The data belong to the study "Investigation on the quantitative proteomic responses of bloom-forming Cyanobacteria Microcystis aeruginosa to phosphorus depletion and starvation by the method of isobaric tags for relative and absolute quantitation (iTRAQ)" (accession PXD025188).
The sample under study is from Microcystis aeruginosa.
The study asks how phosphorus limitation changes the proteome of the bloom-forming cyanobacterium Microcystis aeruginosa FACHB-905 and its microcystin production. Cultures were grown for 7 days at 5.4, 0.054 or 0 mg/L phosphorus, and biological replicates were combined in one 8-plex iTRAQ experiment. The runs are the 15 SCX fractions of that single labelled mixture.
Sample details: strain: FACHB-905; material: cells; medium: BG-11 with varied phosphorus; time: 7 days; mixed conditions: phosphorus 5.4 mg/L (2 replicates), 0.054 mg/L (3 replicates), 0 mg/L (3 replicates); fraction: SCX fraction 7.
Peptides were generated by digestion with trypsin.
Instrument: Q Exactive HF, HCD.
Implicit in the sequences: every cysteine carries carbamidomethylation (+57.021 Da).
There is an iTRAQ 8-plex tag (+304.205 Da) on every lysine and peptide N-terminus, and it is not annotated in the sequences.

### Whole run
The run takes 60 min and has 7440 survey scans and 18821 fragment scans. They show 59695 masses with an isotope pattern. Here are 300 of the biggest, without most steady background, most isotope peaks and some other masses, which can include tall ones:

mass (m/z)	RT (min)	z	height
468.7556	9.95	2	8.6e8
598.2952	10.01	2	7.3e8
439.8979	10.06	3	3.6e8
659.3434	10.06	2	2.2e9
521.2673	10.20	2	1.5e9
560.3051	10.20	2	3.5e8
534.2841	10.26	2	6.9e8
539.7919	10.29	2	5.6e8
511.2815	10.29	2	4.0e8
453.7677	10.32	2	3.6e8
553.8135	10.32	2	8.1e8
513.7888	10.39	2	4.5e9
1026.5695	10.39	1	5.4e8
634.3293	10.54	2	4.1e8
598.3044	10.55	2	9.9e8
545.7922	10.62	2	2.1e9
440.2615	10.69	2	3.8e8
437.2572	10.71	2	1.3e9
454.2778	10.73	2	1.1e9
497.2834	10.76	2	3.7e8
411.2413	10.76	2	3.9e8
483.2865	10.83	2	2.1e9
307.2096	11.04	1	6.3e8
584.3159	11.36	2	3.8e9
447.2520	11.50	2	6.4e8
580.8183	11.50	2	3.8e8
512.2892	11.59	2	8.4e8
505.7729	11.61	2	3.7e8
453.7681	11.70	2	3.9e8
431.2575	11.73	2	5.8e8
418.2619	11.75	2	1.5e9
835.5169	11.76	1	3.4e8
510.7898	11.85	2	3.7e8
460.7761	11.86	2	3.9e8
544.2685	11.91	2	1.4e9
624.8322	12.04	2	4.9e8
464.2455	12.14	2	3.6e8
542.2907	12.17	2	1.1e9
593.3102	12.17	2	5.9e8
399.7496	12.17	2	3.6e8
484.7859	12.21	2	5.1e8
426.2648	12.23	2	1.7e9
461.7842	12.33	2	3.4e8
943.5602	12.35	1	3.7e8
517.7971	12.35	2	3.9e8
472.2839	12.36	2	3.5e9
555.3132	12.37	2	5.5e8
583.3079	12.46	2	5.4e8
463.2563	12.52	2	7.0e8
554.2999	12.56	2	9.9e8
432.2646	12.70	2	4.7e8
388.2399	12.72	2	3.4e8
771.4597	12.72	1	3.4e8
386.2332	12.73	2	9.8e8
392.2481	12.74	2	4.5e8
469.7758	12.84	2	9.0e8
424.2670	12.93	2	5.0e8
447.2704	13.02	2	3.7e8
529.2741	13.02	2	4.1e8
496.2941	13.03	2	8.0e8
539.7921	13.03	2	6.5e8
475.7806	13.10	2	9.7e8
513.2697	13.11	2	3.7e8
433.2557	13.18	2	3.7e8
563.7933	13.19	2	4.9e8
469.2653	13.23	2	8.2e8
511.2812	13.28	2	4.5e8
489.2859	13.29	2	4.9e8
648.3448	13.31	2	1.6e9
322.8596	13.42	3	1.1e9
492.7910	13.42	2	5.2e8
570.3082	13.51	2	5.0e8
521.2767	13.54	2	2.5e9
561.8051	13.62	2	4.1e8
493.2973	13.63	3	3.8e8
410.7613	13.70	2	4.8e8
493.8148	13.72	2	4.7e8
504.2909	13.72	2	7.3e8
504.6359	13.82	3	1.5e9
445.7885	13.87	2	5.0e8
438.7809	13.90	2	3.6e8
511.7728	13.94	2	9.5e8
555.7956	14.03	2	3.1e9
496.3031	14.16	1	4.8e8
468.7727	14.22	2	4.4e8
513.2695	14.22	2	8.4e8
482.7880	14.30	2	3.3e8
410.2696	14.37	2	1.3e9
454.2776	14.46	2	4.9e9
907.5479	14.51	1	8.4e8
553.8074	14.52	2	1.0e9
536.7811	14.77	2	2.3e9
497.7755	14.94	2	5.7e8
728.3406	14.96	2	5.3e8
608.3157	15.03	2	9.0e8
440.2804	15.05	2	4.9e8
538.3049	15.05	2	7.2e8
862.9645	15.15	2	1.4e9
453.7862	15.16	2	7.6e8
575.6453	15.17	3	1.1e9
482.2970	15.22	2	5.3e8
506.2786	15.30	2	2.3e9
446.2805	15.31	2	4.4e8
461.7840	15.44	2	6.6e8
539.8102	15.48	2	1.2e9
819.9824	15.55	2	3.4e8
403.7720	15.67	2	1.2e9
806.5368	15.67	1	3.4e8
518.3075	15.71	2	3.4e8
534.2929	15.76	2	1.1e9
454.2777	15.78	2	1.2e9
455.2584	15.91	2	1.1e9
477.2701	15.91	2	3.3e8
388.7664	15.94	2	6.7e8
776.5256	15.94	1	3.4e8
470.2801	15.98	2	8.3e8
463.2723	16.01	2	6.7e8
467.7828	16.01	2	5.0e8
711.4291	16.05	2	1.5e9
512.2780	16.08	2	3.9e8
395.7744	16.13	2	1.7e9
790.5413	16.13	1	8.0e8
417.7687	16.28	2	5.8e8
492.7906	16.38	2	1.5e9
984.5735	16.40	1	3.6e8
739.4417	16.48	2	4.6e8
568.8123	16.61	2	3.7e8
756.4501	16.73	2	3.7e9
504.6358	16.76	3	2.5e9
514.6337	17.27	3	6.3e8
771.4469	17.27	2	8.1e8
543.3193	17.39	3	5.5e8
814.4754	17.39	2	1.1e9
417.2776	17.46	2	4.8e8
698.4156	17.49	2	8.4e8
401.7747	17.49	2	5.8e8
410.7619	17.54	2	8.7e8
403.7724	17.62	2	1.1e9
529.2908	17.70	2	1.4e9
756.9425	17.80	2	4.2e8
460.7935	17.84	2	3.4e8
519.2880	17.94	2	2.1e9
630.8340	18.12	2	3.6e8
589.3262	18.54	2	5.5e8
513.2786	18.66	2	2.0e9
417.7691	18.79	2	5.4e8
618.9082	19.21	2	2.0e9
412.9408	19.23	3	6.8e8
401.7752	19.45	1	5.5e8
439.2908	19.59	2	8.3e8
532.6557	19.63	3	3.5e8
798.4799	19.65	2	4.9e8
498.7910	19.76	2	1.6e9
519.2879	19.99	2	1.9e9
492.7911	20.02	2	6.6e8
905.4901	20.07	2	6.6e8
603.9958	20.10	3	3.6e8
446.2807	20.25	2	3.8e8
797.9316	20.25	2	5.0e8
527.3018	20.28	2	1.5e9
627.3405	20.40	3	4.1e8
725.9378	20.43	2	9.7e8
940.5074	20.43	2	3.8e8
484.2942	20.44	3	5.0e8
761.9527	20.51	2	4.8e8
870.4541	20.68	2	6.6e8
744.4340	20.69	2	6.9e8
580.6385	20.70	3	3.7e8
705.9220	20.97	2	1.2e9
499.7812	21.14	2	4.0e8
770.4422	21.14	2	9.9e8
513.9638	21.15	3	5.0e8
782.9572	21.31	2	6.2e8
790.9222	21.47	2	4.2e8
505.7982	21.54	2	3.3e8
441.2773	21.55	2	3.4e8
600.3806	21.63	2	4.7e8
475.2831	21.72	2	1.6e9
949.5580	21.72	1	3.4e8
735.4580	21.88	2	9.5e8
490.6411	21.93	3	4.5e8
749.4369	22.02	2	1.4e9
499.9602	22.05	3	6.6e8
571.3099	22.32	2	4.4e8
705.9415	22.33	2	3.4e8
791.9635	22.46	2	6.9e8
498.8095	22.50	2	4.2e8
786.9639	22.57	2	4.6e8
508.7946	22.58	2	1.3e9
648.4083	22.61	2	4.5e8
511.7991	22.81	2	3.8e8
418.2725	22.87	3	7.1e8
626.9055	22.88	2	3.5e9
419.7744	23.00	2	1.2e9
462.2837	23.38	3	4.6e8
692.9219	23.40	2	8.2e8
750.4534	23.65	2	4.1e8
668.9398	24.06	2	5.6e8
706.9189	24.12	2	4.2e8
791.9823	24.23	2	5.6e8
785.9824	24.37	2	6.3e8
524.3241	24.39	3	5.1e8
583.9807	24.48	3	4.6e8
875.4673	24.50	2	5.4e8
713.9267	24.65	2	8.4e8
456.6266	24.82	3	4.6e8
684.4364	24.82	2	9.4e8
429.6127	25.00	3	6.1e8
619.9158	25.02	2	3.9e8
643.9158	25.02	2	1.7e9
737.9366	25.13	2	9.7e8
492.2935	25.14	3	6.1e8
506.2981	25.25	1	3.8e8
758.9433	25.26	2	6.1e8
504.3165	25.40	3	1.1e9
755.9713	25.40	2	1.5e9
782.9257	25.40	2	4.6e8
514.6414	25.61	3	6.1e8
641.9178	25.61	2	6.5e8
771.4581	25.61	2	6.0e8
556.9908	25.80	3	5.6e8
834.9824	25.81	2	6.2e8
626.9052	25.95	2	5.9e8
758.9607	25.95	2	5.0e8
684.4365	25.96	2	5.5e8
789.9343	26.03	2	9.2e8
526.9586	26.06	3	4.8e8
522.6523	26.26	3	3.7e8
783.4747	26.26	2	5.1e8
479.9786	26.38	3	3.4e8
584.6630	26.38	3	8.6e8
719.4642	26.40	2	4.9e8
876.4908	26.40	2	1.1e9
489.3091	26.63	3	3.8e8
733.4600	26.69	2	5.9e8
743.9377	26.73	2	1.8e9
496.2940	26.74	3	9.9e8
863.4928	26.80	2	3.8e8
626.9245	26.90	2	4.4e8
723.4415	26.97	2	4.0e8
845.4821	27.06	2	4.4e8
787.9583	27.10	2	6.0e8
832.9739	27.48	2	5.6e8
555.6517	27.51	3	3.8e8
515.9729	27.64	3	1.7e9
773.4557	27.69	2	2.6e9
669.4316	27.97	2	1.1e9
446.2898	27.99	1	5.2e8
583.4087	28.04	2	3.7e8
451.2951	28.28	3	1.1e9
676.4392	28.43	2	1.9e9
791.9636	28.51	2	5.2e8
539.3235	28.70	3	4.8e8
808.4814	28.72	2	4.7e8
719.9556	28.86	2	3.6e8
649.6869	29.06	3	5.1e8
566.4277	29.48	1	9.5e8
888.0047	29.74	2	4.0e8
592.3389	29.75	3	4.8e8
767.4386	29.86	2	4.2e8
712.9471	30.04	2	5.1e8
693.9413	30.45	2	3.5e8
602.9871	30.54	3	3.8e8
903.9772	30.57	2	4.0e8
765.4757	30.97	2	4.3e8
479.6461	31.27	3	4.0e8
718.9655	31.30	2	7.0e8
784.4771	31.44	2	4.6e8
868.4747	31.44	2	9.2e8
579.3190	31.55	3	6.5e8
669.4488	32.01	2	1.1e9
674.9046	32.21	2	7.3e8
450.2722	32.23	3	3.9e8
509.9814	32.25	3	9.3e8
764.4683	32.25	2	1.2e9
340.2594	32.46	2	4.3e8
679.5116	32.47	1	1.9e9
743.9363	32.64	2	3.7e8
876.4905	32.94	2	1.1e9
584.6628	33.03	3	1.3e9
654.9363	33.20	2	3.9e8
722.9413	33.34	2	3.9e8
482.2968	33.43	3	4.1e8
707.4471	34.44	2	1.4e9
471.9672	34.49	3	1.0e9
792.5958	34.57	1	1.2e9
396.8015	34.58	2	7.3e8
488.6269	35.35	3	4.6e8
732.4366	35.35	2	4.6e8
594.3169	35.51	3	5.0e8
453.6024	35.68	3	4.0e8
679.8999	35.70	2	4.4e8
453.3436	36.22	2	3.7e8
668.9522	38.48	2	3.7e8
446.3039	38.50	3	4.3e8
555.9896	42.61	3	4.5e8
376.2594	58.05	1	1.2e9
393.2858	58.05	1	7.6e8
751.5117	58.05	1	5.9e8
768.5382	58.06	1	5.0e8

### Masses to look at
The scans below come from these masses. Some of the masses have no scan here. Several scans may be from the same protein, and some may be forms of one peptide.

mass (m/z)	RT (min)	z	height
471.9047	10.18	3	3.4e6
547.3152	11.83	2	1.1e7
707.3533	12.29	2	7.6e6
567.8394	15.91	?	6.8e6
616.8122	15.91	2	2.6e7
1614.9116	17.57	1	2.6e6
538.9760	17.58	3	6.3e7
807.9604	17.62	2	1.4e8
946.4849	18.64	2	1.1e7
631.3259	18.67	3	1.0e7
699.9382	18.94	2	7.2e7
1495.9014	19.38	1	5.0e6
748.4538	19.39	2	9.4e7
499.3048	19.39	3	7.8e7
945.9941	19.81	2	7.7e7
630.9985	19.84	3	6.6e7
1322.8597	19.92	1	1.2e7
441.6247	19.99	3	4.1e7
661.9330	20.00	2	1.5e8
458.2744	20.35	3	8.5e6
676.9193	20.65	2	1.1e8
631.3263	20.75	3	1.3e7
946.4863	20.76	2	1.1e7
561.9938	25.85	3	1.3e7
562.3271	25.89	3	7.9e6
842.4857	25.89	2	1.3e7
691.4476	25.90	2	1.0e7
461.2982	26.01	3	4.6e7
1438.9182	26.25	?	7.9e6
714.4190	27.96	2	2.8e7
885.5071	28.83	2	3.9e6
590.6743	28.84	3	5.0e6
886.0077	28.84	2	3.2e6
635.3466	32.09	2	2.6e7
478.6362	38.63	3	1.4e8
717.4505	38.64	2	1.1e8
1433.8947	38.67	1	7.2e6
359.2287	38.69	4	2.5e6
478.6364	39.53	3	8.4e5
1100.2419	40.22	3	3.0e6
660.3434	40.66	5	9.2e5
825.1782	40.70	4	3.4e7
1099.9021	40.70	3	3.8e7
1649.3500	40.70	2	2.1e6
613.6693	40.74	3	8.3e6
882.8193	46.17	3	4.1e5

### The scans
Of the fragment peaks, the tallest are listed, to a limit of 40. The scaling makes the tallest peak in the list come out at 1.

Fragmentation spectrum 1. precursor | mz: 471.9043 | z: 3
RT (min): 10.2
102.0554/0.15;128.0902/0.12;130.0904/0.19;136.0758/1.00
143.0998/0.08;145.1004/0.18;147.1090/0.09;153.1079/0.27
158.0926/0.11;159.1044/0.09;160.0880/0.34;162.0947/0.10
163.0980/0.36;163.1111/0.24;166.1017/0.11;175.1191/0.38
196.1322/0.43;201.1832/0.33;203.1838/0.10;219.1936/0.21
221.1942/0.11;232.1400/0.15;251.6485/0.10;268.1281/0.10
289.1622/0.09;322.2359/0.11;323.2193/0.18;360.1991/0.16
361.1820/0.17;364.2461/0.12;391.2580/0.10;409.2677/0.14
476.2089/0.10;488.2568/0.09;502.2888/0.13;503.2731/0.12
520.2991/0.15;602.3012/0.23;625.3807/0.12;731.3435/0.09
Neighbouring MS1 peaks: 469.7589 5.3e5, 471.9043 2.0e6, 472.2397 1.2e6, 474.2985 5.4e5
Proposed sequence: SQYENQGQR
Match confidence: 0.99
From: DUF2252 domain-containing protein (MAE_02200, B0JM25)
Peak labels:
175.1191	y1
360.1991	y3
488.2568	y4
602.3012	y5
731.3435	y6
520.2991	b2
158.0926	y1-NH3
502.2888	b2-H2O
503.2731	b2-NH3
364.2461	a1
102.0554	E immonium
136.0758	Y immonium

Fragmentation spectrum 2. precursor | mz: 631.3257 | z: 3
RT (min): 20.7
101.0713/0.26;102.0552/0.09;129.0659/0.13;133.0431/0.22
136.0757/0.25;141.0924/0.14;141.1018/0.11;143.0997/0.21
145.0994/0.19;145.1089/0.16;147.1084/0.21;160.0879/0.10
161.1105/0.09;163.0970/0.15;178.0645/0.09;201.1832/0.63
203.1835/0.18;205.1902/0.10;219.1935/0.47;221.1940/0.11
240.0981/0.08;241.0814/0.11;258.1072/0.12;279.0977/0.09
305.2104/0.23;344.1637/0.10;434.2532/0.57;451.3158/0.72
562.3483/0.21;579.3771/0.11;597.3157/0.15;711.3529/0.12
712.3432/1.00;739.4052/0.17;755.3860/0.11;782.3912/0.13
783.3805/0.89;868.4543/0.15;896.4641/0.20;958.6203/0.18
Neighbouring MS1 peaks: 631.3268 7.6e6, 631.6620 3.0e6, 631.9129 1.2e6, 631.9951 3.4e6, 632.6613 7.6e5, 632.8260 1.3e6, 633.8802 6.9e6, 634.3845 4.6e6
Proposed sequence: EYN[Deamidated]AIQECQK
Match confidence: 0.99
From: Small ribosomal subunit protein uS2 (rpsB, B0JTL2)
Peak labels:
451.3158	y1
579.3771	y2
739.4052	y3
868.4543	y4
434.2532	b1
597.3157	b2
712.3432	b3
783.3805	b4
896.4641	b5
562.3483	y2-NH3
755.3860	a4
240.0981	internal QE-H2O
258.1072	internal QE
279.0977	internal YN[Deamidated]
101.0713	Q immonium
102.0552	E immonium
133.0431	C(cam) immonium
136.0757	Y immonium
305.2104	tag ion

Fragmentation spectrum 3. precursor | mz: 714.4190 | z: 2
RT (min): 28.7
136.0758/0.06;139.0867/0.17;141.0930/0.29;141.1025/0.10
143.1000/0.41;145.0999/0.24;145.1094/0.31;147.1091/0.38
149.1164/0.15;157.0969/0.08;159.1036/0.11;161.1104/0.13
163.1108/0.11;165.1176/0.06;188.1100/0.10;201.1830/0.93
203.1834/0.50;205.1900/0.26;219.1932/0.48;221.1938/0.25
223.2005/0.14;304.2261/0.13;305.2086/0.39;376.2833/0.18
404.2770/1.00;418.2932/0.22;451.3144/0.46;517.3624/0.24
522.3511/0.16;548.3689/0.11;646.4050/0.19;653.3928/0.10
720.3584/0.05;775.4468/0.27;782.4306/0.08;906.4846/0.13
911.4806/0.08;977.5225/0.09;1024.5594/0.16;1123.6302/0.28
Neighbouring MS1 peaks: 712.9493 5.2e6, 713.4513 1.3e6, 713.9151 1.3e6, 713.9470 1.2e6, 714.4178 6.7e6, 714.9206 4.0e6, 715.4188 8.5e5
Proposed sequence: VLEEMAK
Match confidence: 0.95
From: Phosphoenolpyruvate synthase (MAE_02620, B0JM67)
Peak labels:
451.3144	y1
522.3511	y2
653.3928	y3
782.4306	y4
911.4806	y5
1024.5594	y6
404.2770	b1
517.3624	b2
646.4050	b3
775.4468	b4
906.4846	b5
977.5225	b6
376.2833	a1
305.2086	tag ion

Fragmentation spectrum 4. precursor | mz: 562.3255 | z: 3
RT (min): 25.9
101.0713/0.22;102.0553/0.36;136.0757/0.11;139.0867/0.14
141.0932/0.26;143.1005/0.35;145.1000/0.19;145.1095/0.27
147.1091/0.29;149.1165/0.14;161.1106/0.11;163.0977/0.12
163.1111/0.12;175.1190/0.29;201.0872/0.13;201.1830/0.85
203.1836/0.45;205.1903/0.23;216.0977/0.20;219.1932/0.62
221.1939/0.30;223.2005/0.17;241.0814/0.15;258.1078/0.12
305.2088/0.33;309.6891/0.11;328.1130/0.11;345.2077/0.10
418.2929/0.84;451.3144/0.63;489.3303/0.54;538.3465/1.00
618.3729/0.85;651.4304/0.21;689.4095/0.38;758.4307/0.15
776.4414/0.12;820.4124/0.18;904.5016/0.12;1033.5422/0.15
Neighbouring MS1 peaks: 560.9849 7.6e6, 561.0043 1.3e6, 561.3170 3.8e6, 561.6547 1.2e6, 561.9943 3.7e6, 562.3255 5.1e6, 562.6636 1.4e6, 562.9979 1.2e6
Proposed sequence: LAEASQEISK selected as M+1
Match confidence: 0.99
From: Methyl-accepting chemotaxis protein (ctr1, B0JM81)
Peak labels:
451.3144	y1
538.3465	y2
651.4304	y3
418.2929	b1
489.3303	b2
618.3729	b3
689.4095	b4
776.4414	b5
904.5016	b6
1033.5422	b7
758.4307	b5-H2O
201.0872	internal AE
216.0977	internal SQ
258.1078	internal QE
101.0713	Q immonium
102.0553	E immonium
305.2088	tag ion

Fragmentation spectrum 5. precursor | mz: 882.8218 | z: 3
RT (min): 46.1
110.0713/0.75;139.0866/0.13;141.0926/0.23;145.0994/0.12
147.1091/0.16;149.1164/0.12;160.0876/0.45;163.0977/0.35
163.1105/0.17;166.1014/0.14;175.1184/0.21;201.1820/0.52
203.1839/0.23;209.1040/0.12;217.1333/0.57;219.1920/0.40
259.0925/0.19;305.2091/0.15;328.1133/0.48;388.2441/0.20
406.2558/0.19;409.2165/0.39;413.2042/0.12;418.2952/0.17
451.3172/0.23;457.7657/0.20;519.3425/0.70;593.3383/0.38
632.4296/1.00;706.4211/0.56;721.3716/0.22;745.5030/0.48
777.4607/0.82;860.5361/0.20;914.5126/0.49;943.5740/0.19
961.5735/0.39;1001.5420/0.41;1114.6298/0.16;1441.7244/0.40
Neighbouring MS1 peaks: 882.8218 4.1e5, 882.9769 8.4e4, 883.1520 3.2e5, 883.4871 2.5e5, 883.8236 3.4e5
Proposed sequence: TLILN[Deamidated]TPFPDDLSHAIAIAYR
Match confidence: 0.90
From: Phosphoenolpyruvate synthase (MAE_02620, B0JM67)
Peak labels:
175.1184	y1
409.2165	y3
593.3383	y5
706.4211	y6
777.4607	y7
914.5126	y8
457.7657	y8++
1001.5420	y9
1114.6298	y10
1441.7244	y13
721.3716	y13++
406.2558	b1
519.3425	b2
632.4296	b3
745.5030	b4
860.5361	b5
961.5735	b6
943.5740	b6-H2O
209.1040	internal HA
328.1133	internal PDD
110.0713	H immonium
305.2091	tag ion

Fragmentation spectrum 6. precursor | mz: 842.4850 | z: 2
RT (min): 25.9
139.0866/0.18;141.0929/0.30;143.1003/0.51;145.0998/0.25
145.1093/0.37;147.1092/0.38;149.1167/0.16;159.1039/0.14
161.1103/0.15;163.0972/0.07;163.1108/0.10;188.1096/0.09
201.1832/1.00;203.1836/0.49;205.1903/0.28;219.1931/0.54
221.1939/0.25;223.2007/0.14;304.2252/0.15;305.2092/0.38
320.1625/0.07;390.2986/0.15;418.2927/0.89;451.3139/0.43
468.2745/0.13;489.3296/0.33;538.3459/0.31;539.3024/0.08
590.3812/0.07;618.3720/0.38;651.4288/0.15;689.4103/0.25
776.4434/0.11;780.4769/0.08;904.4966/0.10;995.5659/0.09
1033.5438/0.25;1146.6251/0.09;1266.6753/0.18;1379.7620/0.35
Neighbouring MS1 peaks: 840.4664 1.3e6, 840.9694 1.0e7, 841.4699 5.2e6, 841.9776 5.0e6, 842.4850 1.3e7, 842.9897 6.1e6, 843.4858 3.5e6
Proposed sequence: LAEASQEISK
Match confidence: 0.99
From: Methyl-accepting chemotaxis protein (ctr1, B0JM81)
Peak labels:
451.3139	y1
538.3459	y2
651.4288	y3
780.4769	y4
995.5659	y6
1266.6753	y9
418.2927	b1
489.3296	b2
618.3720	b3
689.4103	b4
776.4434	b5
904.4966	b6
1033.5438	b7
1146.6251	b8
390.2986	a1
590.3812	a3
305.2092	tag ion

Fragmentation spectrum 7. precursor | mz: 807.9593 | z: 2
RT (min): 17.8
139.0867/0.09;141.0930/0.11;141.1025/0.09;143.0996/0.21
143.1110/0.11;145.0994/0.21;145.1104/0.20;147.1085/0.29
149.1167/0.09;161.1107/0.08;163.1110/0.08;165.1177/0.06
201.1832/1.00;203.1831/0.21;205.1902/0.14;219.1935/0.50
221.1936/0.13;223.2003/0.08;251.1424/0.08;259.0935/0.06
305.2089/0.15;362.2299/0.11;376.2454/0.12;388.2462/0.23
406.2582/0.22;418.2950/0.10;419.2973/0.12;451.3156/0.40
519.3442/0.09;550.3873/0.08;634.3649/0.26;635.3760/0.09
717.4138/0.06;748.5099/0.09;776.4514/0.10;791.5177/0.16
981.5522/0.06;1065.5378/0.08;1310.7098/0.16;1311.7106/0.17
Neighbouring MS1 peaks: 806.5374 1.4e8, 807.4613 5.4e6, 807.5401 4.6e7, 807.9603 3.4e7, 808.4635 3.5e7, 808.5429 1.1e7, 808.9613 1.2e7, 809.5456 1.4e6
Proposed sequence: TIDTSNEVK
Match confidence: 0.99
From: Large ribosomal subunit protein uL22 (rplV, B0JHZ8)
Peak labels:
451.3156	y1
550.3873	y2
981.5522	y6
406.2582	b1
519.3442	b2
634.3649	b3
1065.5378	b7
776.4514	y4-NH3
717.4138	b4-H2O

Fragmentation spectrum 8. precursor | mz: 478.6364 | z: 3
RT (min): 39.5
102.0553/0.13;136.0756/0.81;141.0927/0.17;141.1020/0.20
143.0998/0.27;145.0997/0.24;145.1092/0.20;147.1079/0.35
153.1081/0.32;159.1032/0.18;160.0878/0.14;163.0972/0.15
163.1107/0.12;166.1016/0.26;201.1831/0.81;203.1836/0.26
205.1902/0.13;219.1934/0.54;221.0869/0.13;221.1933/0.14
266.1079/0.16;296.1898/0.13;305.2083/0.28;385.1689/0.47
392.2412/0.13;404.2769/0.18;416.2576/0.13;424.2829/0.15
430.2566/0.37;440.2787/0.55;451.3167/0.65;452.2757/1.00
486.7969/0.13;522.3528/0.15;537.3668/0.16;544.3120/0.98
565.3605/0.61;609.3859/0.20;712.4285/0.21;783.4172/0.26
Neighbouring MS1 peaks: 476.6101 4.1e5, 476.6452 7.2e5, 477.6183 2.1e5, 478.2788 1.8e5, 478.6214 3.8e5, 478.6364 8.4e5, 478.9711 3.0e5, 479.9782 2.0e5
Proposed sequence: FLFIGTK
Match confidence: 0.90
From: Small ribosomal subunit protein uS2 (rpsB, B0JTL2)
Peak labels:
451.3167	y1
609.3859	y3
452.2757	b1
565.3605	b2
712.4285	b3
296.1898	y3-H2O++
424.2829	a1
537.3668	a2
305.2083	tag ion

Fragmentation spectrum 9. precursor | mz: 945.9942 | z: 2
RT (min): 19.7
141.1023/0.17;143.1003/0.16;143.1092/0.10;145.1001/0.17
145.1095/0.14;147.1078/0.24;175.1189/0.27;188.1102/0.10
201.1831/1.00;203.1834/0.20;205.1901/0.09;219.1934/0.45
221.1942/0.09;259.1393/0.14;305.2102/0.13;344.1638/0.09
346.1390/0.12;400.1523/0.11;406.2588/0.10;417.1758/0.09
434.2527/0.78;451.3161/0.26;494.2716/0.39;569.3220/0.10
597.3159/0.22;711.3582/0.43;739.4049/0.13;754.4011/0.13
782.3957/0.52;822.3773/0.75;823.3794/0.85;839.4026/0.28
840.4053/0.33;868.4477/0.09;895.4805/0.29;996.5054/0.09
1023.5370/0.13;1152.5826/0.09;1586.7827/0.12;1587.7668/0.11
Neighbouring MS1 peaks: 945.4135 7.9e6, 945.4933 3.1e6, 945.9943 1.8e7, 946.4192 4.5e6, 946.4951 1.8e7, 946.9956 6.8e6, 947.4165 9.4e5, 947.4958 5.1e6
Compared with scan 2, the neutral mass is about 0.98 Da lighter. Shared peaks include scan 2's b1, b2, y1, y3 and y4. Shifted by that mass: scan 2's b3 to 711.3582, b4 to 782.3957, b5 to 895.4805.
Proposed sequence: EYNAIQECQK
Match confidence: 0.99
From: Small ribosomal subunit protein uS2 (rpsB, B0JTL2)
Peak labels:
451.3161	y1
739.4049	y3
868.4477	y4
996.5054	y5
434.2527	b1
597.3159	b2
711.3582	b3
782.3957	b4
895.4805	b5
1023.5370	b6
1152.5826	b7
406.2588	a1
569.3220	a2
754.4011	a4
305.2102	tag ion

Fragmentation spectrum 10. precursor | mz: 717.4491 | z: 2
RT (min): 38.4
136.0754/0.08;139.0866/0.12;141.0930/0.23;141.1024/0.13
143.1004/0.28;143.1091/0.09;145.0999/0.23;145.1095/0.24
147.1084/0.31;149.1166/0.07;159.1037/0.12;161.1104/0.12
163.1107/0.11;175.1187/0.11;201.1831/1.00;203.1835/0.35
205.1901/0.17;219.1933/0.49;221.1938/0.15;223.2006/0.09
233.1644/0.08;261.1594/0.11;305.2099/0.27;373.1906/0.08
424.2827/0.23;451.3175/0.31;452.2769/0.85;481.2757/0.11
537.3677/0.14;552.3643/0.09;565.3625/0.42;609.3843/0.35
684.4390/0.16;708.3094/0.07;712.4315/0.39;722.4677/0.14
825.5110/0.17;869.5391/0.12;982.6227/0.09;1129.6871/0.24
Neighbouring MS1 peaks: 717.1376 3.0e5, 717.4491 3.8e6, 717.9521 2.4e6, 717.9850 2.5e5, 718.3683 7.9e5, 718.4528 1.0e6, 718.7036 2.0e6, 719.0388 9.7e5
The same neutral mass as scan 8, at another charge. The peaks in common include scan 8's b1, b2, b3, y1 and y3.
Proposed sequence: FLFIGTK
Match confidence: 0.99
From: Small ribosomal subunit protein uS2 (rpsB, B0JTL2)
Peak labels:
451.3175	y1
552.3643	y2
609.3843	y3
722.4677	y4
869.5391	y5
982.6227	y6
452.2769	b1
565.3625	b2
712.4315	b3
825.5110	b4
424.2827	a1
537.3677	a2
684.4390	a3
305.2099	tag ion

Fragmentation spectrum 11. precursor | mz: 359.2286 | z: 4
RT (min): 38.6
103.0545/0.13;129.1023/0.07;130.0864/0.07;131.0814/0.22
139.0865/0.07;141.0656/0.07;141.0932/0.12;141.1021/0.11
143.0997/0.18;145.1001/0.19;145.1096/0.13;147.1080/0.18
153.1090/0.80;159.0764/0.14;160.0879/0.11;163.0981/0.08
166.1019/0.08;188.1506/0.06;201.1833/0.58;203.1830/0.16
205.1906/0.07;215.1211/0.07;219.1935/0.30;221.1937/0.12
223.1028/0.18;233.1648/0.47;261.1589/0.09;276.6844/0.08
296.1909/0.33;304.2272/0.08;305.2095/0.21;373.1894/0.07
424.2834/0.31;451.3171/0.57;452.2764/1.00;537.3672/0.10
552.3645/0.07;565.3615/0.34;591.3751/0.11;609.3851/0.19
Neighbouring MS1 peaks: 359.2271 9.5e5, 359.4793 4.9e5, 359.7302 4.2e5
The same neutral mass as scan 10, at another charge and at about the same time. Recurring here: that scan's b1, b2, y1, y2 and y3.
Proposed sequence: FLFIGTK
Match confidence: 0.98
From: Small ribosomal subunit protein uS2 (rpsB, B0JTL2)
Peak labels:
451.3171	y1
552.3645	y2
276.6844	y2++
609.3851	y3
452.2764	b1
565.3615	b2
591.3751	y3-H2O
296.1909	y3-H2O++
424.2834	a1
537.3672	a2
305.2095	tag ion

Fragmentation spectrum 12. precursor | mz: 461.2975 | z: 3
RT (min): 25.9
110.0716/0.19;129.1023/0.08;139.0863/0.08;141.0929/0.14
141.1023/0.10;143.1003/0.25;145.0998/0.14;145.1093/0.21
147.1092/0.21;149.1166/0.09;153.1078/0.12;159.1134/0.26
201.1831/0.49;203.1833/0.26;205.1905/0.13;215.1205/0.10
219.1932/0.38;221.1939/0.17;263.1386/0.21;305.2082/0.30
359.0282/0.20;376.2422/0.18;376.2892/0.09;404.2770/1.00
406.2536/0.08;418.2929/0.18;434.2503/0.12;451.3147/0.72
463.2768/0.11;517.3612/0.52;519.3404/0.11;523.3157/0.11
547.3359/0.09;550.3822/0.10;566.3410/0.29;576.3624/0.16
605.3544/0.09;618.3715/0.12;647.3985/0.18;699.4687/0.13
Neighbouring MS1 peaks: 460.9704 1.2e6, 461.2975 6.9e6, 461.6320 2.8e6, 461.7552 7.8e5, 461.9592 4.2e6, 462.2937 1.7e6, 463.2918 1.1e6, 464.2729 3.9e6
Proposed sequence: VILSVDK
Match confidence: 0.95
From: Phosphoenolpyruvate synthase (MAE_02620, B0JM67)
Peak labels:
451.3147	y1
566.3410	y2
404.2770	b1
517.3612	b2
647.3985	y3-H2O
699.4687	b4-H2O
376.2892	a1

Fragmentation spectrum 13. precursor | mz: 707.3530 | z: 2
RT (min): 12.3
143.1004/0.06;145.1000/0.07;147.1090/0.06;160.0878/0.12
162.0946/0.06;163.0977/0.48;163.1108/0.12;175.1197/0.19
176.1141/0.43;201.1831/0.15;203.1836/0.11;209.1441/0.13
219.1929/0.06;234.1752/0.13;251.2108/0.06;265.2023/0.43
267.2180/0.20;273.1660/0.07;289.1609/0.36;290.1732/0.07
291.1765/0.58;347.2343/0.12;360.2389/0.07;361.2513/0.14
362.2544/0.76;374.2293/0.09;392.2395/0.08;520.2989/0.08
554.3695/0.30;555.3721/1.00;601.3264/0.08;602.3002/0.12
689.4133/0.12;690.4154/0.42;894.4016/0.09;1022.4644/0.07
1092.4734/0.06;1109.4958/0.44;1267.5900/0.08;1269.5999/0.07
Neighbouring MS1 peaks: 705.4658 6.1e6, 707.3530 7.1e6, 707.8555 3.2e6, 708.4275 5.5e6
Same neutral mass as scan 1, in a different charge state, but 2 min later. Shared peaks include scan 1's b2, y1 and y5.
Proposed sequence: SQYENQGQR
Match confidence: 0.90
From: DUF2252 domain-containing protein (MAE_02200, B0JM25)
Peak labels:
175.1197	y1
602.3002	y5
894.4016	y7
1022.4644	y8
392.2395	b1
520.2989	b2

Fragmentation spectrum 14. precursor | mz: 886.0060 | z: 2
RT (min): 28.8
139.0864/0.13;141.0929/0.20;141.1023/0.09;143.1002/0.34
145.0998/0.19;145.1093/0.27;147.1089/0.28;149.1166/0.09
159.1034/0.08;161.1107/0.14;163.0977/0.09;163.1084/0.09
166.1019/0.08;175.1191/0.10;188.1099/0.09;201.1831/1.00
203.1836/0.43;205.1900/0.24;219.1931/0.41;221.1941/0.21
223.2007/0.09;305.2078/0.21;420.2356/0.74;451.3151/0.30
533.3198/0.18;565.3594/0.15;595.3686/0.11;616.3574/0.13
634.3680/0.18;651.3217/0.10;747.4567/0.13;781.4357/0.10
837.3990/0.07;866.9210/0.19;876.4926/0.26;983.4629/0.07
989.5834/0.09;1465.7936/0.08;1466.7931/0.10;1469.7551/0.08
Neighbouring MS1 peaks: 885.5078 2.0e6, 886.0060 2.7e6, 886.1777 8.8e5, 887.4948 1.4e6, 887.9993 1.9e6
Proposed sequence: DLTLEISENK selected as M+1
Match confidence: 0.99
From: Phenylalanine--tRNA ligase beta subunit (pheT, B0JNE3)
Peak labels:
451.3151	y1
565.3594	y2
781.4357	y4
420.2356	b1
533.3198	b2
634.3680	b3
747.4567	b4
876.4926	b5
989.5834	b6
616.3574	b3-H2O

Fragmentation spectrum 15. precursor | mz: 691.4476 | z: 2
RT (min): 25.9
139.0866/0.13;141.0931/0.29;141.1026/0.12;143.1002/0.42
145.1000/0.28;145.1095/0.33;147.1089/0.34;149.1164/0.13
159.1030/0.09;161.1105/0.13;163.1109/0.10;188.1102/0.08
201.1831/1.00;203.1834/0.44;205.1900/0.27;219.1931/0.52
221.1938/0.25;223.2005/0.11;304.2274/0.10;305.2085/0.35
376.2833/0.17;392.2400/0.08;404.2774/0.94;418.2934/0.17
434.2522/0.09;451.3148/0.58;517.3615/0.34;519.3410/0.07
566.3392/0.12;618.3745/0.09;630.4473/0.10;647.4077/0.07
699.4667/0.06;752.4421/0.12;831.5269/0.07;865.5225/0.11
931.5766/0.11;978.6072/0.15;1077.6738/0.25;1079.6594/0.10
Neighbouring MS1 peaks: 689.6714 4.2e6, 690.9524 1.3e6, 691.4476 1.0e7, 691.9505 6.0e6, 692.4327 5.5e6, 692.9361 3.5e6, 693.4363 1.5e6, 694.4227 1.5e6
The same neutral mass as scan 12, in a different charge state and at about the same time. The peaks in common include that scan's b1, b2, y1 and y2.
Proposed sequence: VILSVDK
Match confidence: 0.98
From: Phosphoenolpyruvate synthase (MAE_02620, B0JM67)
Peak labels:
451.3148	y1
566.3392	y2
752.4421	y4
865.5225	y5
978.6072	y6
404.2774	b1
517.3615	b2
630.4473	b3
931.5766	b6
647.4077	y3-H2O
699.4667	b4-H2O
376.2833	a1
305.2085	tag ion

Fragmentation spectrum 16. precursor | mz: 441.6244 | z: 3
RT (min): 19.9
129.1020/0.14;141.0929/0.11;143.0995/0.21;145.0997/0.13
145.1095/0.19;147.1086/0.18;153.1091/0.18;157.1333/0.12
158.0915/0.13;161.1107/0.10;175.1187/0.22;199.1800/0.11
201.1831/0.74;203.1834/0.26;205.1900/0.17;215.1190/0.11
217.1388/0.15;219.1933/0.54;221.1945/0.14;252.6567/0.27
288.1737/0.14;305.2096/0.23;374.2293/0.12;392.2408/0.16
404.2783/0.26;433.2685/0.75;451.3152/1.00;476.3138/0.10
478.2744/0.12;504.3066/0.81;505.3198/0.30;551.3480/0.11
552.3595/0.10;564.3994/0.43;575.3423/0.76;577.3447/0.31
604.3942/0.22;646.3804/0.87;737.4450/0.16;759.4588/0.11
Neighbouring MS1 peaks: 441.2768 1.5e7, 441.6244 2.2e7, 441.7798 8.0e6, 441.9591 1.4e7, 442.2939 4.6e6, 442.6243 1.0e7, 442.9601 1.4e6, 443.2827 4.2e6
Proposed sequence: QAAAIIK
Match confidence: 0.99
From: Small ribosomal subunit protein uS2 (rpsB, B0JTL2)
Peak labels:
451.3152	y1
564.3994	y2
433.2685	b1
504.3066	b2
575.3423	b3
646.3804	b4
759.4588	b5
476.3138	a2
305.2096	tag ion

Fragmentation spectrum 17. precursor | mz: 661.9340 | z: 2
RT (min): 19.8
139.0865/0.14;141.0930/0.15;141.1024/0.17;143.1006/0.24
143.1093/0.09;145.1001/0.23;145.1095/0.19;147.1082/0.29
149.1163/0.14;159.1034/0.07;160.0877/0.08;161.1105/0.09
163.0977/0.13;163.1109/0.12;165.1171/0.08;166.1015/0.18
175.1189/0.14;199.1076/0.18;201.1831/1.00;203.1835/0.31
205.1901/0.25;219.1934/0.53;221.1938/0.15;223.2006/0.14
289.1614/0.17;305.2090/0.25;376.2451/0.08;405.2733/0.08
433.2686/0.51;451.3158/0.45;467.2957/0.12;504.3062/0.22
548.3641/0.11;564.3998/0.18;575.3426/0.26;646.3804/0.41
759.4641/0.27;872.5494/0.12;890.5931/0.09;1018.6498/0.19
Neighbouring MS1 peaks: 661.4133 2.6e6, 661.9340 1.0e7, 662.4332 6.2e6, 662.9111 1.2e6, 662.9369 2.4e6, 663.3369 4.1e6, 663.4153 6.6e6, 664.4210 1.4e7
The same neutral mass as scan 16, in a different charge state and at about the same time. Shared peaks include scan 16's b1, b2, b3, b4, b5, y1 and y2.
Proposed sequence: QAAAIIK
Match confidence: 0.99
From: Small ribosomal subunit protein uS2 (rpsB, B0JTL2)
Peak labels:
451.3158	y1
564.3998	y2
890.5931	y6
433.2686	b1
504.3062	b2
575.3426	b3
646.3804	b4
759.4641	b5
872.5494	b6
405.2733	a1
305.2090	tag ion

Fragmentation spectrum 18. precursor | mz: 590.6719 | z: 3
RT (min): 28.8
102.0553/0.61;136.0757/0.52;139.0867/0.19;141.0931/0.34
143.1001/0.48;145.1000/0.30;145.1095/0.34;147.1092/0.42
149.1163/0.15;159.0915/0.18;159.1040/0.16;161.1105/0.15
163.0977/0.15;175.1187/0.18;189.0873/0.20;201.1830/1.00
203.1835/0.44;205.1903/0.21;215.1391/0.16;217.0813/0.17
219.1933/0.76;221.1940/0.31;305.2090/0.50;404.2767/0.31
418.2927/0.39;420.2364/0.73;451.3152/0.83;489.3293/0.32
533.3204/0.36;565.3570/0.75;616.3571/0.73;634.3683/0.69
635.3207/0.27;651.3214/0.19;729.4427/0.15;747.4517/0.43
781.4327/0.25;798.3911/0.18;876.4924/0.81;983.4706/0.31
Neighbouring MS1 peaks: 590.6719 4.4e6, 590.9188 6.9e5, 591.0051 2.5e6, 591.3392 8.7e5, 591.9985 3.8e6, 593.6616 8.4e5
Proposed sequence: DLTLEISENK
Match confidence: 0.99
From: Phenylalanine--tRNA ligase beta subunit (pheT, B0JNE3)
Peak labels:
451.3152	y1
565.3570	y2
781.4327	y4
420.2364	b1
533.3204	b2
634.3683	b3
747.4517	b4
876.4924	b5
616.3571	b3-H2O
729.4427	b4-H2O
102.0553	E immonium
305.2090	tag ion

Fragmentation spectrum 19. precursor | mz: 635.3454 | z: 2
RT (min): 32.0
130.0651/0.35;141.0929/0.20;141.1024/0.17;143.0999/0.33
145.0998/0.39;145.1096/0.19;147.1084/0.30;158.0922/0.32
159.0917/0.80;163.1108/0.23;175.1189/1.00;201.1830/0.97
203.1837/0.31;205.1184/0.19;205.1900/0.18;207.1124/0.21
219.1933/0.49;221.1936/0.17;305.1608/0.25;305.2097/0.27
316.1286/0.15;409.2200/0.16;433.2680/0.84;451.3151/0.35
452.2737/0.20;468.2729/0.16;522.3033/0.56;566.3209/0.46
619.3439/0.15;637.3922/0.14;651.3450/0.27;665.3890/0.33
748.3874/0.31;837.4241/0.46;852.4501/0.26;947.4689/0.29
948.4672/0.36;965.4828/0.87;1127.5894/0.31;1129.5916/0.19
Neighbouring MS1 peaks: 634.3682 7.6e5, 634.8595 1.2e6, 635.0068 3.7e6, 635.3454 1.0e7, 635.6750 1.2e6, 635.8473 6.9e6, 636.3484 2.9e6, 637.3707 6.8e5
Proposed sequence: QWELSFR
Match confidence: 0.98
From: Photosystem II protein D1 (psbA1, B0JIS8)
Peak labels:
175.1189	y1
409.2200	y3
522.3033	y4
651.3450	y5
837.4241	y6
433.2680	b1
619.3439	b2
748.3874	b3
158.0922	y1-NH3
305.1608	y2-NH3
159.0917	W immonium
305.2097	tag ion

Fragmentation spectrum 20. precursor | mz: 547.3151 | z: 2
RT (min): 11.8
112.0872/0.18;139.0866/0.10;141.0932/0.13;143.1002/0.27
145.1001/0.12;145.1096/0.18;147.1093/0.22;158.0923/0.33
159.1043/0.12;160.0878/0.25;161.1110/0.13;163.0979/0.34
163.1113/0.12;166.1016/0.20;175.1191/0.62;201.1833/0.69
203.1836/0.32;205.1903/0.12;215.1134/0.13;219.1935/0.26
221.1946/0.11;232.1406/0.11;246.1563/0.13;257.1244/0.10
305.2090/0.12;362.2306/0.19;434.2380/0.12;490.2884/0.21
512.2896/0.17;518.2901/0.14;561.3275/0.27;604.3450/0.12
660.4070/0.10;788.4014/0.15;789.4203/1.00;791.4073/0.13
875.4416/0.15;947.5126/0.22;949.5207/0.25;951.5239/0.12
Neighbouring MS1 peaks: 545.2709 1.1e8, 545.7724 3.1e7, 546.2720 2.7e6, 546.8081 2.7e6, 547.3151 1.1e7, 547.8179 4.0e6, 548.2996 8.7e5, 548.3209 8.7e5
Proposed sequence: GQAVTTGR
Match confidence: 0.99
From: Uncharacterized protein (MAE_37210, B0JNW3)
Peak labels:
175.1191	y1
232.1406	y2
434.2380	y4
604.3450	y6
362.2306	b1
490.2884	b2
561.3275	b3
660.4070	b4
158.0923	y1-NH3
215.1134	y2-NH3
112.0872	R-NH3 immonium

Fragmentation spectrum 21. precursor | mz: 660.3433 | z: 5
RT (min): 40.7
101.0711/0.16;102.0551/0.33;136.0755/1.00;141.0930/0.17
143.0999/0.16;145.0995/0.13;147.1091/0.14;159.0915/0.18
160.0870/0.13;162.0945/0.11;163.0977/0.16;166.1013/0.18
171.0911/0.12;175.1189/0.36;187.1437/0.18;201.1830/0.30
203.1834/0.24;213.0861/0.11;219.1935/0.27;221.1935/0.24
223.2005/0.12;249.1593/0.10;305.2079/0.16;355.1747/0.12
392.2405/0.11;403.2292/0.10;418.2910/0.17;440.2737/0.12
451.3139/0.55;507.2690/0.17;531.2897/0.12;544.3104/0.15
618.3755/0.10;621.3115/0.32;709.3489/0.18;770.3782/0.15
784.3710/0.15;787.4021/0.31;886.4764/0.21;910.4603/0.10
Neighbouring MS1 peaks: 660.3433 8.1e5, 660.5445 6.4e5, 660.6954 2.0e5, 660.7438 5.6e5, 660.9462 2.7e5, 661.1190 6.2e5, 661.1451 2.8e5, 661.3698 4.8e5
Proposed sequence: SN[Deamidated]NYETLYILRPDLGEEVVQQQVER
Match confidence: 0.85
Other candidates: SNN[Deamidated]YETLYILRPDLGEEVVQQQVER 0.05
From: Small ribosomal subunit protein bS6 (rpsF, B0JSQ9)
Peak labels, taking the likeliest candidate:
175.1189	y1
403.2292	y3
531.2897	y4
787.4021	y6
886.4764	y7
392.2405	b1
507.2690	b2
621.3115	b3
784.3710	b4
770.3782	y6-NH3
101.0711	Q immonium
102.0551	E immonium
136.0755	Y immonium

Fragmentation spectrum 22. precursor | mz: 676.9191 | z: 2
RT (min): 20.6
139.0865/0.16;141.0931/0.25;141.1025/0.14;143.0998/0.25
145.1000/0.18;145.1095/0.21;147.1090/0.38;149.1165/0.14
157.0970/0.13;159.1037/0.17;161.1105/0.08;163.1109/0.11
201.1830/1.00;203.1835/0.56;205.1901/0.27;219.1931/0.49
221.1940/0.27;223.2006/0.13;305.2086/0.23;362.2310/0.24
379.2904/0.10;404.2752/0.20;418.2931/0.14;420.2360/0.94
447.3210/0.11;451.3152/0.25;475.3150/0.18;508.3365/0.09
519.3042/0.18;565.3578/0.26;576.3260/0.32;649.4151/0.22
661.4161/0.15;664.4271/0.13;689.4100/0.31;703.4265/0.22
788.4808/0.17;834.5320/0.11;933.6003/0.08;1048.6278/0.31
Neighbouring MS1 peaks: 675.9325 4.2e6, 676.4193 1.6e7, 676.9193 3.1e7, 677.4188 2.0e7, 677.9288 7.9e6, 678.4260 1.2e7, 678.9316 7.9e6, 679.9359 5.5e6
Proposed sequence: DVGLVGGK
Match confidence: 0.99
From: Phosphoenolpyruvate synthase (MAE_02620, B0JM67)
Peak labels:
451.3152	y1
508.3365	y2
565.3578	y3
664.4271	y4
834.5320	y6
933.6003	y7
420.2360	b1
519.3042	b2
576.3260	b3
689.4100	b4
788.4808	b5
661.4161	a4
305.2086	tag ion

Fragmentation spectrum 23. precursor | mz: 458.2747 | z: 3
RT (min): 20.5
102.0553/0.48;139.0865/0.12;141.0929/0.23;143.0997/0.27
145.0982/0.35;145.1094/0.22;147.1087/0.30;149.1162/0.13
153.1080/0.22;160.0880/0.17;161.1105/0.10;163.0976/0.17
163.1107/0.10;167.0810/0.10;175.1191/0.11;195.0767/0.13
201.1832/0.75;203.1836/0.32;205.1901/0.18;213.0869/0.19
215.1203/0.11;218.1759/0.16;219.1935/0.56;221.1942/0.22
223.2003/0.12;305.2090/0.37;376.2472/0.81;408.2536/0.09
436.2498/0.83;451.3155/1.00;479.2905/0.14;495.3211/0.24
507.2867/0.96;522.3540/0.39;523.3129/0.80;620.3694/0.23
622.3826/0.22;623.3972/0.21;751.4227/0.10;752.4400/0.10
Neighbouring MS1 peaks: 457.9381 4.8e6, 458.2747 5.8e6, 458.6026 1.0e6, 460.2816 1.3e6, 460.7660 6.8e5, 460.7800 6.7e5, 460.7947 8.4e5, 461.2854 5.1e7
Proposed sequence: MAIETAK selected as M+1
Match confidence: 0.99
From: Phosphoenolpyruvate synthase (MAE_02620, B0JM67)
Peak labels:
451.3155	y1
522.3540	y2
623.3972	y3
752.4400	y4
436.2498	b1
507.2867	b2
620.3694	b3
408.2536	a1
479.2905	a2
102.0553	E immonium
305.2090	tag ion

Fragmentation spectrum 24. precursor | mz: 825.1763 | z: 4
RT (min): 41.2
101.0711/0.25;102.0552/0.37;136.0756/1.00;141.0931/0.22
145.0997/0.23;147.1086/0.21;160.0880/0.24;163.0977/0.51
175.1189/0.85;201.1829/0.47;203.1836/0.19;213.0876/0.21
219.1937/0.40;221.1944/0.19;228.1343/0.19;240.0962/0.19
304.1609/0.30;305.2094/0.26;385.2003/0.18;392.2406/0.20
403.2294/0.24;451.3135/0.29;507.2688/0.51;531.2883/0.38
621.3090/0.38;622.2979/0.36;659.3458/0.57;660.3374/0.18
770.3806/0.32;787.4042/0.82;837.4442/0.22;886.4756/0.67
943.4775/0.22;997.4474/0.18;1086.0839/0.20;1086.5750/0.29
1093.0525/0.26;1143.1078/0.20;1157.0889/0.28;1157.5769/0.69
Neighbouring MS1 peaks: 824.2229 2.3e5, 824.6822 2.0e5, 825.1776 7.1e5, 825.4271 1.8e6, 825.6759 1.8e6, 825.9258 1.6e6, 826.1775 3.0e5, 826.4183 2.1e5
Same neutral mass as scan 21, in a different charge state and at about the same time. Shared peaks include scan 21's b1, b2, b3, y1, y3, y4, y6 and y7.
Proposed sequence: SN[Deamidated]NYETLYILRPDLGEEVVQQQVER
Match confidence: 0.90
Other candidates: SNN[Deamidated]YETLYILRPDLGEEVVQQQVER 0.05
From: Small ribosomal subunit protein bS6 (rpsF, B0JSQ9)
Peak labels, taking the likeliest candidate:
175.1189	y1
304.1609	y2
403.2294	y3
531.2883	y4
659.3458	y5
787.4042	y6
886.4756	y7
1086.0839	y18++
392.2406	b1
507.2688	b2
621.3090	b3
1157.0889	b17++
770.3806	y6-NH3
385.2003	y6-H2O++
997.4474	b6-NH3
213.0876	internal PD
228.1343	internal VQ
101.0711	Q immonium
102.0552	E immonium
136.0756	Y immonium
305.2094	tag ion

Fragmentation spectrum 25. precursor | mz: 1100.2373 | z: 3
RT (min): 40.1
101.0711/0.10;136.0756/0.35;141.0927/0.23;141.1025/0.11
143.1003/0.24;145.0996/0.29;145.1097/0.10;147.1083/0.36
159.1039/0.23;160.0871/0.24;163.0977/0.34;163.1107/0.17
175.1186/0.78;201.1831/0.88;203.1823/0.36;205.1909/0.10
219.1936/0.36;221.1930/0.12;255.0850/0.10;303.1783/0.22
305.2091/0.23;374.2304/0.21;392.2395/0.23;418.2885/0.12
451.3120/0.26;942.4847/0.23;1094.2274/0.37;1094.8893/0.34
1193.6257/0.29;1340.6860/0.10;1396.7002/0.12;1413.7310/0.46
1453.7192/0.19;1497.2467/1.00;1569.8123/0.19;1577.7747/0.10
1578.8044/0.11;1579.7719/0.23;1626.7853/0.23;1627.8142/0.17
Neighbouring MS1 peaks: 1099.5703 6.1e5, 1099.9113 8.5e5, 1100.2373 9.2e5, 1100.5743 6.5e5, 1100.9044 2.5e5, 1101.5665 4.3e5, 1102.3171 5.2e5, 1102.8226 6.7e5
Proposed sequence: SNNYETLYILRPDLGEEVVQQQVER selected as M+2
Match confidence: 0.40
From: Small ribosomal subunit protein bS6 (rpsF, B0JSQ9), if the peptide is right
Peak labels:
175.1186	y1
1413.7310	y12
392.2395	b1
942.4847	b13++
1396.7002	y12-NH3
101.0711	Q immonium
136.0756	Y immonium

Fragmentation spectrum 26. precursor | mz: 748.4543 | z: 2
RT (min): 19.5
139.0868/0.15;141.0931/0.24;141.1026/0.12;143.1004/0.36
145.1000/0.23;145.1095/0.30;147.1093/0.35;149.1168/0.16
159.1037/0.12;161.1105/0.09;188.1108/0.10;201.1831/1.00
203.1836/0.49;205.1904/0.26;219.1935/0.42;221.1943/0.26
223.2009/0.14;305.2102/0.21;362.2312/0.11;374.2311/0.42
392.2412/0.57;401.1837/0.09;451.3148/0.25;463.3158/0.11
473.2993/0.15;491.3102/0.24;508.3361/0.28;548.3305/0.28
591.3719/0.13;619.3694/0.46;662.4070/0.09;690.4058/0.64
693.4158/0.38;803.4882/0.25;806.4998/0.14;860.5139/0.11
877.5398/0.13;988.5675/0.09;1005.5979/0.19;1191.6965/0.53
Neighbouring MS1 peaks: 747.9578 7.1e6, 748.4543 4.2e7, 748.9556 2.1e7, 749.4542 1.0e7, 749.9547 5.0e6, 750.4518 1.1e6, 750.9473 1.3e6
Proposed sequence: SVGAAIGQGK
Match confidence: 0.99
From: Phosphoenolpyruvate synthase (MAE_02620, B0JM67)
Peak labels:
451.3148	y1
508.3361	y2
693.4158	y4
806.4998	y5
877.5398	y6
1005.5979	y8
392.2412	b1
491.3102	b2
548.3305	b3
619.3694	b4
690.4058	b5
803.4882	b6
860.5139	b7
988.5675	b8
473.2993	b2-H2O
463.3158	a2
591.3719	a4
662.4070	a5
305.2102	tag ion

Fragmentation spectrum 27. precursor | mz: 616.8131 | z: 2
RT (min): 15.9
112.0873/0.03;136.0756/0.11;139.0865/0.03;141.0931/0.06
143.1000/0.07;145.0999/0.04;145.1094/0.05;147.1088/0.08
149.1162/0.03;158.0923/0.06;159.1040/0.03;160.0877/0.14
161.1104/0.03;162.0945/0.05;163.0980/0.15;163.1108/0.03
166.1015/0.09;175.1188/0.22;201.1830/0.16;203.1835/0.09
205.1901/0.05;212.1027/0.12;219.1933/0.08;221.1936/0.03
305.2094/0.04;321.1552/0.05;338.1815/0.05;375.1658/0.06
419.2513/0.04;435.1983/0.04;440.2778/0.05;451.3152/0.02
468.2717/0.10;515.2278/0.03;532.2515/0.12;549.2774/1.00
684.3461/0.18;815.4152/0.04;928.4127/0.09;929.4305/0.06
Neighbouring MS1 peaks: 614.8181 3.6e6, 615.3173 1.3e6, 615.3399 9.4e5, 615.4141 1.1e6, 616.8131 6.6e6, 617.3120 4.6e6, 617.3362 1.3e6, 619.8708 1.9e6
Proposed sequence: YTDPNYR
Match confidence: 0.90
From: Phosphoenolpyruvate synthase (MAE_02620, B0JM67)
Peak labels:
175.1188	y1
338.1815	y2
549.2774	y4
468.2717	b1
684.3461	b3
158.0923	y1-NH3
321.1552	y2-NH3
435.1983	y3-NH3
532.2515	y4-NH3
440.2778	a1
212.1027	internal PN
375.1658	internal PNY
112.0873	R-NH3 immonium
136.0756	Y immonium
305.2094	tag ion

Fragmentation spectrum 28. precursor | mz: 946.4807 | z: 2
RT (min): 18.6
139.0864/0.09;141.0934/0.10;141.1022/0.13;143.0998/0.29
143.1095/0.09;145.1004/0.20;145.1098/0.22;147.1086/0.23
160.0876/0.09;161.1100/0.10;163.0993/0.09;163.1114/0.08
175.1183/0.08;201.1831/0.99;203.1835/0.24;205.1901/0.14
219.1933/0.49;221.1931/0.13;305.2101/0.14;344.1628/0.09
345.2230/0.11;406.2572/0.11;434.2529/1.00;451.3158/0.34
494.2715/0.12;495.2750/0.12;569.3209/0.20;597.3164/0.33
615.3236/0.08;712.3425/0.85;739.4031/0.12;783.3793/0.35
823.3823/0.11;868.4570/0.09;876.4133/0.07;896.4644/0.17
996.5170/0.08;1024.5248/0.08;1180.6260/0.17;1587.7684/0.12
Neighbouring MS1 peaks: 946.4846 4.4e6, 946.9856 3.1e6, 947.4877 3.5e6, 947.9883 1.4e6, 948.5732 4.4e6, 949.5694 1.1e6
The same neutral mass as scan 2, in a different charge state, but 2 min earlier. Recurring here: scan 2's b1, b2, b3, b4, b5, y1 and y3.
Proposed sequence: EYN[Deamidated]AIQECQK
Match confidence: 0.99
From: Small ribosomal subunit protein uS2 (rpsB, B0JTL2)
Peak labels:
451.3158	y1
739.4031	y3
1180.6260	y7
434.2529	b1
597.3164	b2
712.3425	b3
783.3793	b4
896.4644	b5
1024.5248	b6
406.2572	a1
569.3209	a2
305.2101	tag ion

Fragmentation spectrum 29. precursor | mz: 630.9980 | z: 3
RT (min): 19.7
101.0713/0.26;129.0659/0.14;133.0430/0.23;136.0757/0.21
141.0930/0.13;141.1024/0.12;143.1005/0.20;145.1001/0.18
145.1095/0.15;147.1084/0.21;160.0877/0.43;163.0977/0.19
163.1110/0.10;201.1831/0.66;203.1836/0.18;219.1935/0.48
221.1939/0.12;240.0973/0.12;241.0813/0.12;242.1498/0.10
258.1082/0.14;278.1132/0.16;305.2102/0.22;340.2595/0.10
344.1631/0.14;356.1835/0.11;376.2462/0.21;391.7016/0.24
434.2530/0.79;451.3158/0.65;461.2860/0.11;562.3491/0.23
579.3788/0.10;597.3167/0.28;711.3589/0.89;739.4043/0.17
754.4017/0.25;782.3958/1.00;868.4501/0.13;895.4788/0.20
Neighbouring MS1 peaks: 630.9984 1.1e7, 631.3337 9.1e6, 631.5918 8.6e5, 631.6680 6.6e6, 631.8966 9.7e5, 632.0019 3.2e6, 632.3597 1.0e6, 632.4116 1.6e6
Same neutral mass as scan 9, in a different charge state and at about the same time. Shared peaks include that scan's b1, b2, b3, b4, b5, y1, y3 and y4.
Proposed sequence: EYNAIQECQK
Match confidence: 0.99
From: Small ribosomal subunit protein uS2 (rpsB, B0JTL2)
Peak labels:
451.3158	y1
579.3788	y2
739.4043	y3
868.4501	y4
434.2530	b1
597.3167	b2
711.3589	b3
782.3958	b4
895.4788	b5
562.3491	y2-NH3
754.4017	a4
240.0973	internal QE-H2O
242.1498	internal IQ
258.1082	internal QE
278.1132	internal YN
101.0713	Q immonium
133.0430	C(cam) immonium
136.0757	Y immonium
305.2102	tag ion

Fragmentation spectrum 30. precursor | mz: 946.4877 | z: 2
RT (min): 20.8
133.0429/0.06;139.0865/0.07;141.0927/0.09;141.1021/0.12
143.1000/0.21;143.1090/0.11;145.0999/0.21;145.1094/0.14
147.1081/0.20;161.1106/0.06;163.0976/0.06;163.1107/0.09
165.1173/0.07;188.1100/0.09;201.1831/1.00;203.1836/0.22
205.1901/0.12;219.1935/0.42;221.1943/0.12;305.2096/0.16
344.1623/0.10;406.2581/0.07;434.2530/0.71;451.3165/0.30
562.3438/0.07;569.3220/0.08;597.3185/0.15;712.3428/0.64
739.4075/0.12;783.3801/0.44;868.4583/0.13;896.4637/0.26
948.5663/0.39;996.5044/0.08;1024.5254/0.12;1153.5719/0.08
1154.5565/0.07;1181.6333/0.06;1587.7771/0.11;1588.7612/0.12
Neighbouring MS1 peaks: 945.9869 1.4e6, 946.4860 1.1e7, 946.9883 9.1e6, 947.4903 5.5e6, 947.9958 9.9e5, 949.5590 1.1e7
Same neutral mass as scan 2, at another charge and at about the same time. Recurring here: that scan's b1, b2, b3, b4, b5, y1, y3 and y4.
Proposed sequence: EYN[Deamidated]AIQECQK
Match confidence: 0.99
From: Small ribosomal subunit protein uS2 (rpsB, B0JTL2)
Peak labels:
451.3165	y1
739.4075	y3
868.4583	y4
996.5044	y5
434.2530	b1
597.3185	b2
712.3428	b3
783.3801	b4
896.4637	b5
1024.5254	b6
1153.5719	b7
562.3438	y2-NH3
406.2581	a1
569.3220	a2
133.0429	C(cam) immonium
305.2096	tag ion

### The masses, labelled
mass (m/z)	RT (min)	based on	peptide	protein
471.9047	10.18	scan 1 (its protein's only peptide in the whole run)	SQYENQGQR	DUF2252 domain-containing protein (B0JM25) (rests on one peptide)
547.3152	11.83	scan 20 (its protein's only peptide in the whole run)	GQAVTTGR	Uncharacterized protein (B0JNW3) (rests on one peptide)
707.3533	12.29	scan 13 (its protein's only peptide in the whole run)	SQYENQGQR	DUF2252 domain-containing protein (B0JM25) (rests on one peptide)
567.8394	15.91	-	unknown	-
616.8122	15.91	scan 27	YTDPNYR	Phosphoenolpyruvate synthase (B0JM67)
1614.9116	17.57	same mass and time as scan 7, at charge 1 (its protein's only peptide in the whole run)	TIDTSNEVK	rplV (rests on one peptide)
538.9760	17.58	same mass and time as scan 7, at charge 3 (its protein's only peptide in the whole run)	TIDTSNEVK	rplV (rests on one peptide)
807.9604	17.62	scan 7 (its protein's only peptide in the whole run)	TIDTSNEVK	rplV (rests on one peptide)
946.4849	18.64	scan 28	EYN[Deamidated]AIQECQK	rpsB
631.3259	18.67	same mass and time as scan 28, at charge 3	EYN[Deamidated]AIQECQK	rpsB
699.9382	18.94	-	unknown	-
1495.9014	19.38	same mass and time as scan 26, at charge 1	SVGAAIGQGK	Phosphoenolpyruvate synthase (B0JM67)
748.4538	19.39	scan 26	SVGAAIGQGK	Phosphoenolpyruvate synthase (B0JM67)
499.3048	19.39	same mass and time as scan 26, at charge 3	SVGAAIGQGK	Phosphoenolpyruvate synthase (B0JM67)
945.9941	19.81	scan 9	EYNAIQECQK	rpsB
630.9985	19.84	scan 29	EYNAIQECQK	rpsB
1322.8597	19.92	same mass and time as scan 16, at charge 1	QAAAIIK	rpsB
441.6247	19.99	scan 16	QAAAIIK	rpsB
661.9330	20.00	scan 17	QAAAIIK	rpsB
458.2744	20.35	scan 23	MAIETAK selected as M+1	Phosphoenolpyruvate synthase (B0JM67)
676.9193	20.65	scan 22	DVGLVGGK	Phosphoenolpyruvate synthase (B0JM67)
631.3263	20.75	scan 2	EYN[Deamidated]AIQECQK	rpsB
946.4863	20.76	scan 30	EYN[Deamidated]AIQECQK	rpsB
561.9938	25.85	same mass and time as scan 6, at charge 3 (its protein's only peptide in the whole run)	LAEASQEISK	ctr1 (rests on one peptide)
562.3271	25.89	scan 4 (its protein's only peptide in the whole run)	LAEASQEISK selected as M+1	ctr1 (rests on one peptide)
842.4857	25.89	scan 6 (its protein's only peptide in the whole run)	LAEASQEISK	ctr1 (rests on one peptide)
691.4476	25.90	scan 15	VILSVDK	Phosphoenolpyruvate synthase (B0JM67)
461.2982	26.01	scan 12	VILSVDK	Phosphoenolpyruvate synthase (B0JM67)
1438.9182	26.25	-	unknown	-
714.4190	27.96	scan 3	VLEEMAK	Phosphoenolpyruvate synthase (B0JM67)
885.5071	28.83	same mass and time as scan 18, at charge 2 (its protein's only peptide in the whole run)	DLTLEISENK	pheT (rests on one peptide)
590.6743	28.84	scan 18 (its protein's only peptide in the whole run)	DLTLEISENK	pheT (rests on one peptide)
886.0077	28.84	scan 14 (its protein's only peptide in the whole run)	DLTLEISENK selected as M+1	pheT (rests on one peptide)
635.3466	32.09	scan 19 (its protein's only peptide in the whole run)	QWELSFR	psbA1 (rests on one peptide)
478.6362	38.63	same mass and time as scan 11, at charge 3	FLFIGTK	rpsB
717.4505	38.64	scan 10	FLFIGTK	rpsB
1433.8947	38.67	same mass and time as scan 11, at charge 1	FLFIGTK	rpsB
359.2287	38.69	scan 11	FLFIGTK	rpsB
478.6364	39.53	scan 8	FLFIGTK	rpsB
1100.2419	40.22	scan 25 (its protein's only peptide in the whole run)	SNNYETLYILRPDLGEEVVQQQVER selected as M+2 (only a guess)	rpsF, if the peptide is right (rests on one peptide)
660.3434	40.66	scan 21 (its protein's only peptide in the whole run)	SN[Deamidated]NYETLYILRPDLGEEVVQQQVER (site uncertain)	rpsF (rests on one peptide)
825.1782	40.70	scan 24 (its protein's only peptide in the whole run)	SN[Deamidated]NYETLYILRPDLGEEVVQQQVER (site uncertain)	rpsF (rests on one peptide)
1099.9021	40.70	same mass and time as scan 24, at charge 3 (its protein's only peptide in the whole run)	SN[Deamidated]NYETLYILRPDLGEEVVQQQVER (site uncertain)	rpsF (rests on one peptide)
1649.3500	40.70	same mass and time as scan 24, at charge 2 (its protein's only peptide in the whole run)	SN[Deamidated]NYETLYILRPDLGEEVVQQQVER (site uncertain)	rpsF (rests on one peptide)
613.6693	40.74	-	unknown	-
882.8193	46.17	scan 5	TLILN[Deamidated]TPFPDDLSHAIAIAYR	Phosphoenolpyruvate synthase (B0JM67)

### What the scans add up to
- Scans 2, 8, 9, 10, 11, 16, 17, 28, 29 and 30: 3 peptides of Small ribosomal subunit protein uS2 (rpsB, B0JTL2). These scans cover residues 67-73, 75-81 and 169-178 of its 265 residues.
- Scans 3, 5, 12, 15, 22, 23, 26 and 27: 7 peptides of Phosphoenolpyruvate synthase (MAE_02620, B0JM67). These scans cover residues 27-34, 100-120, 382-391, 394-400, 632-638, 676-682 and 755-761 of its 813 residues.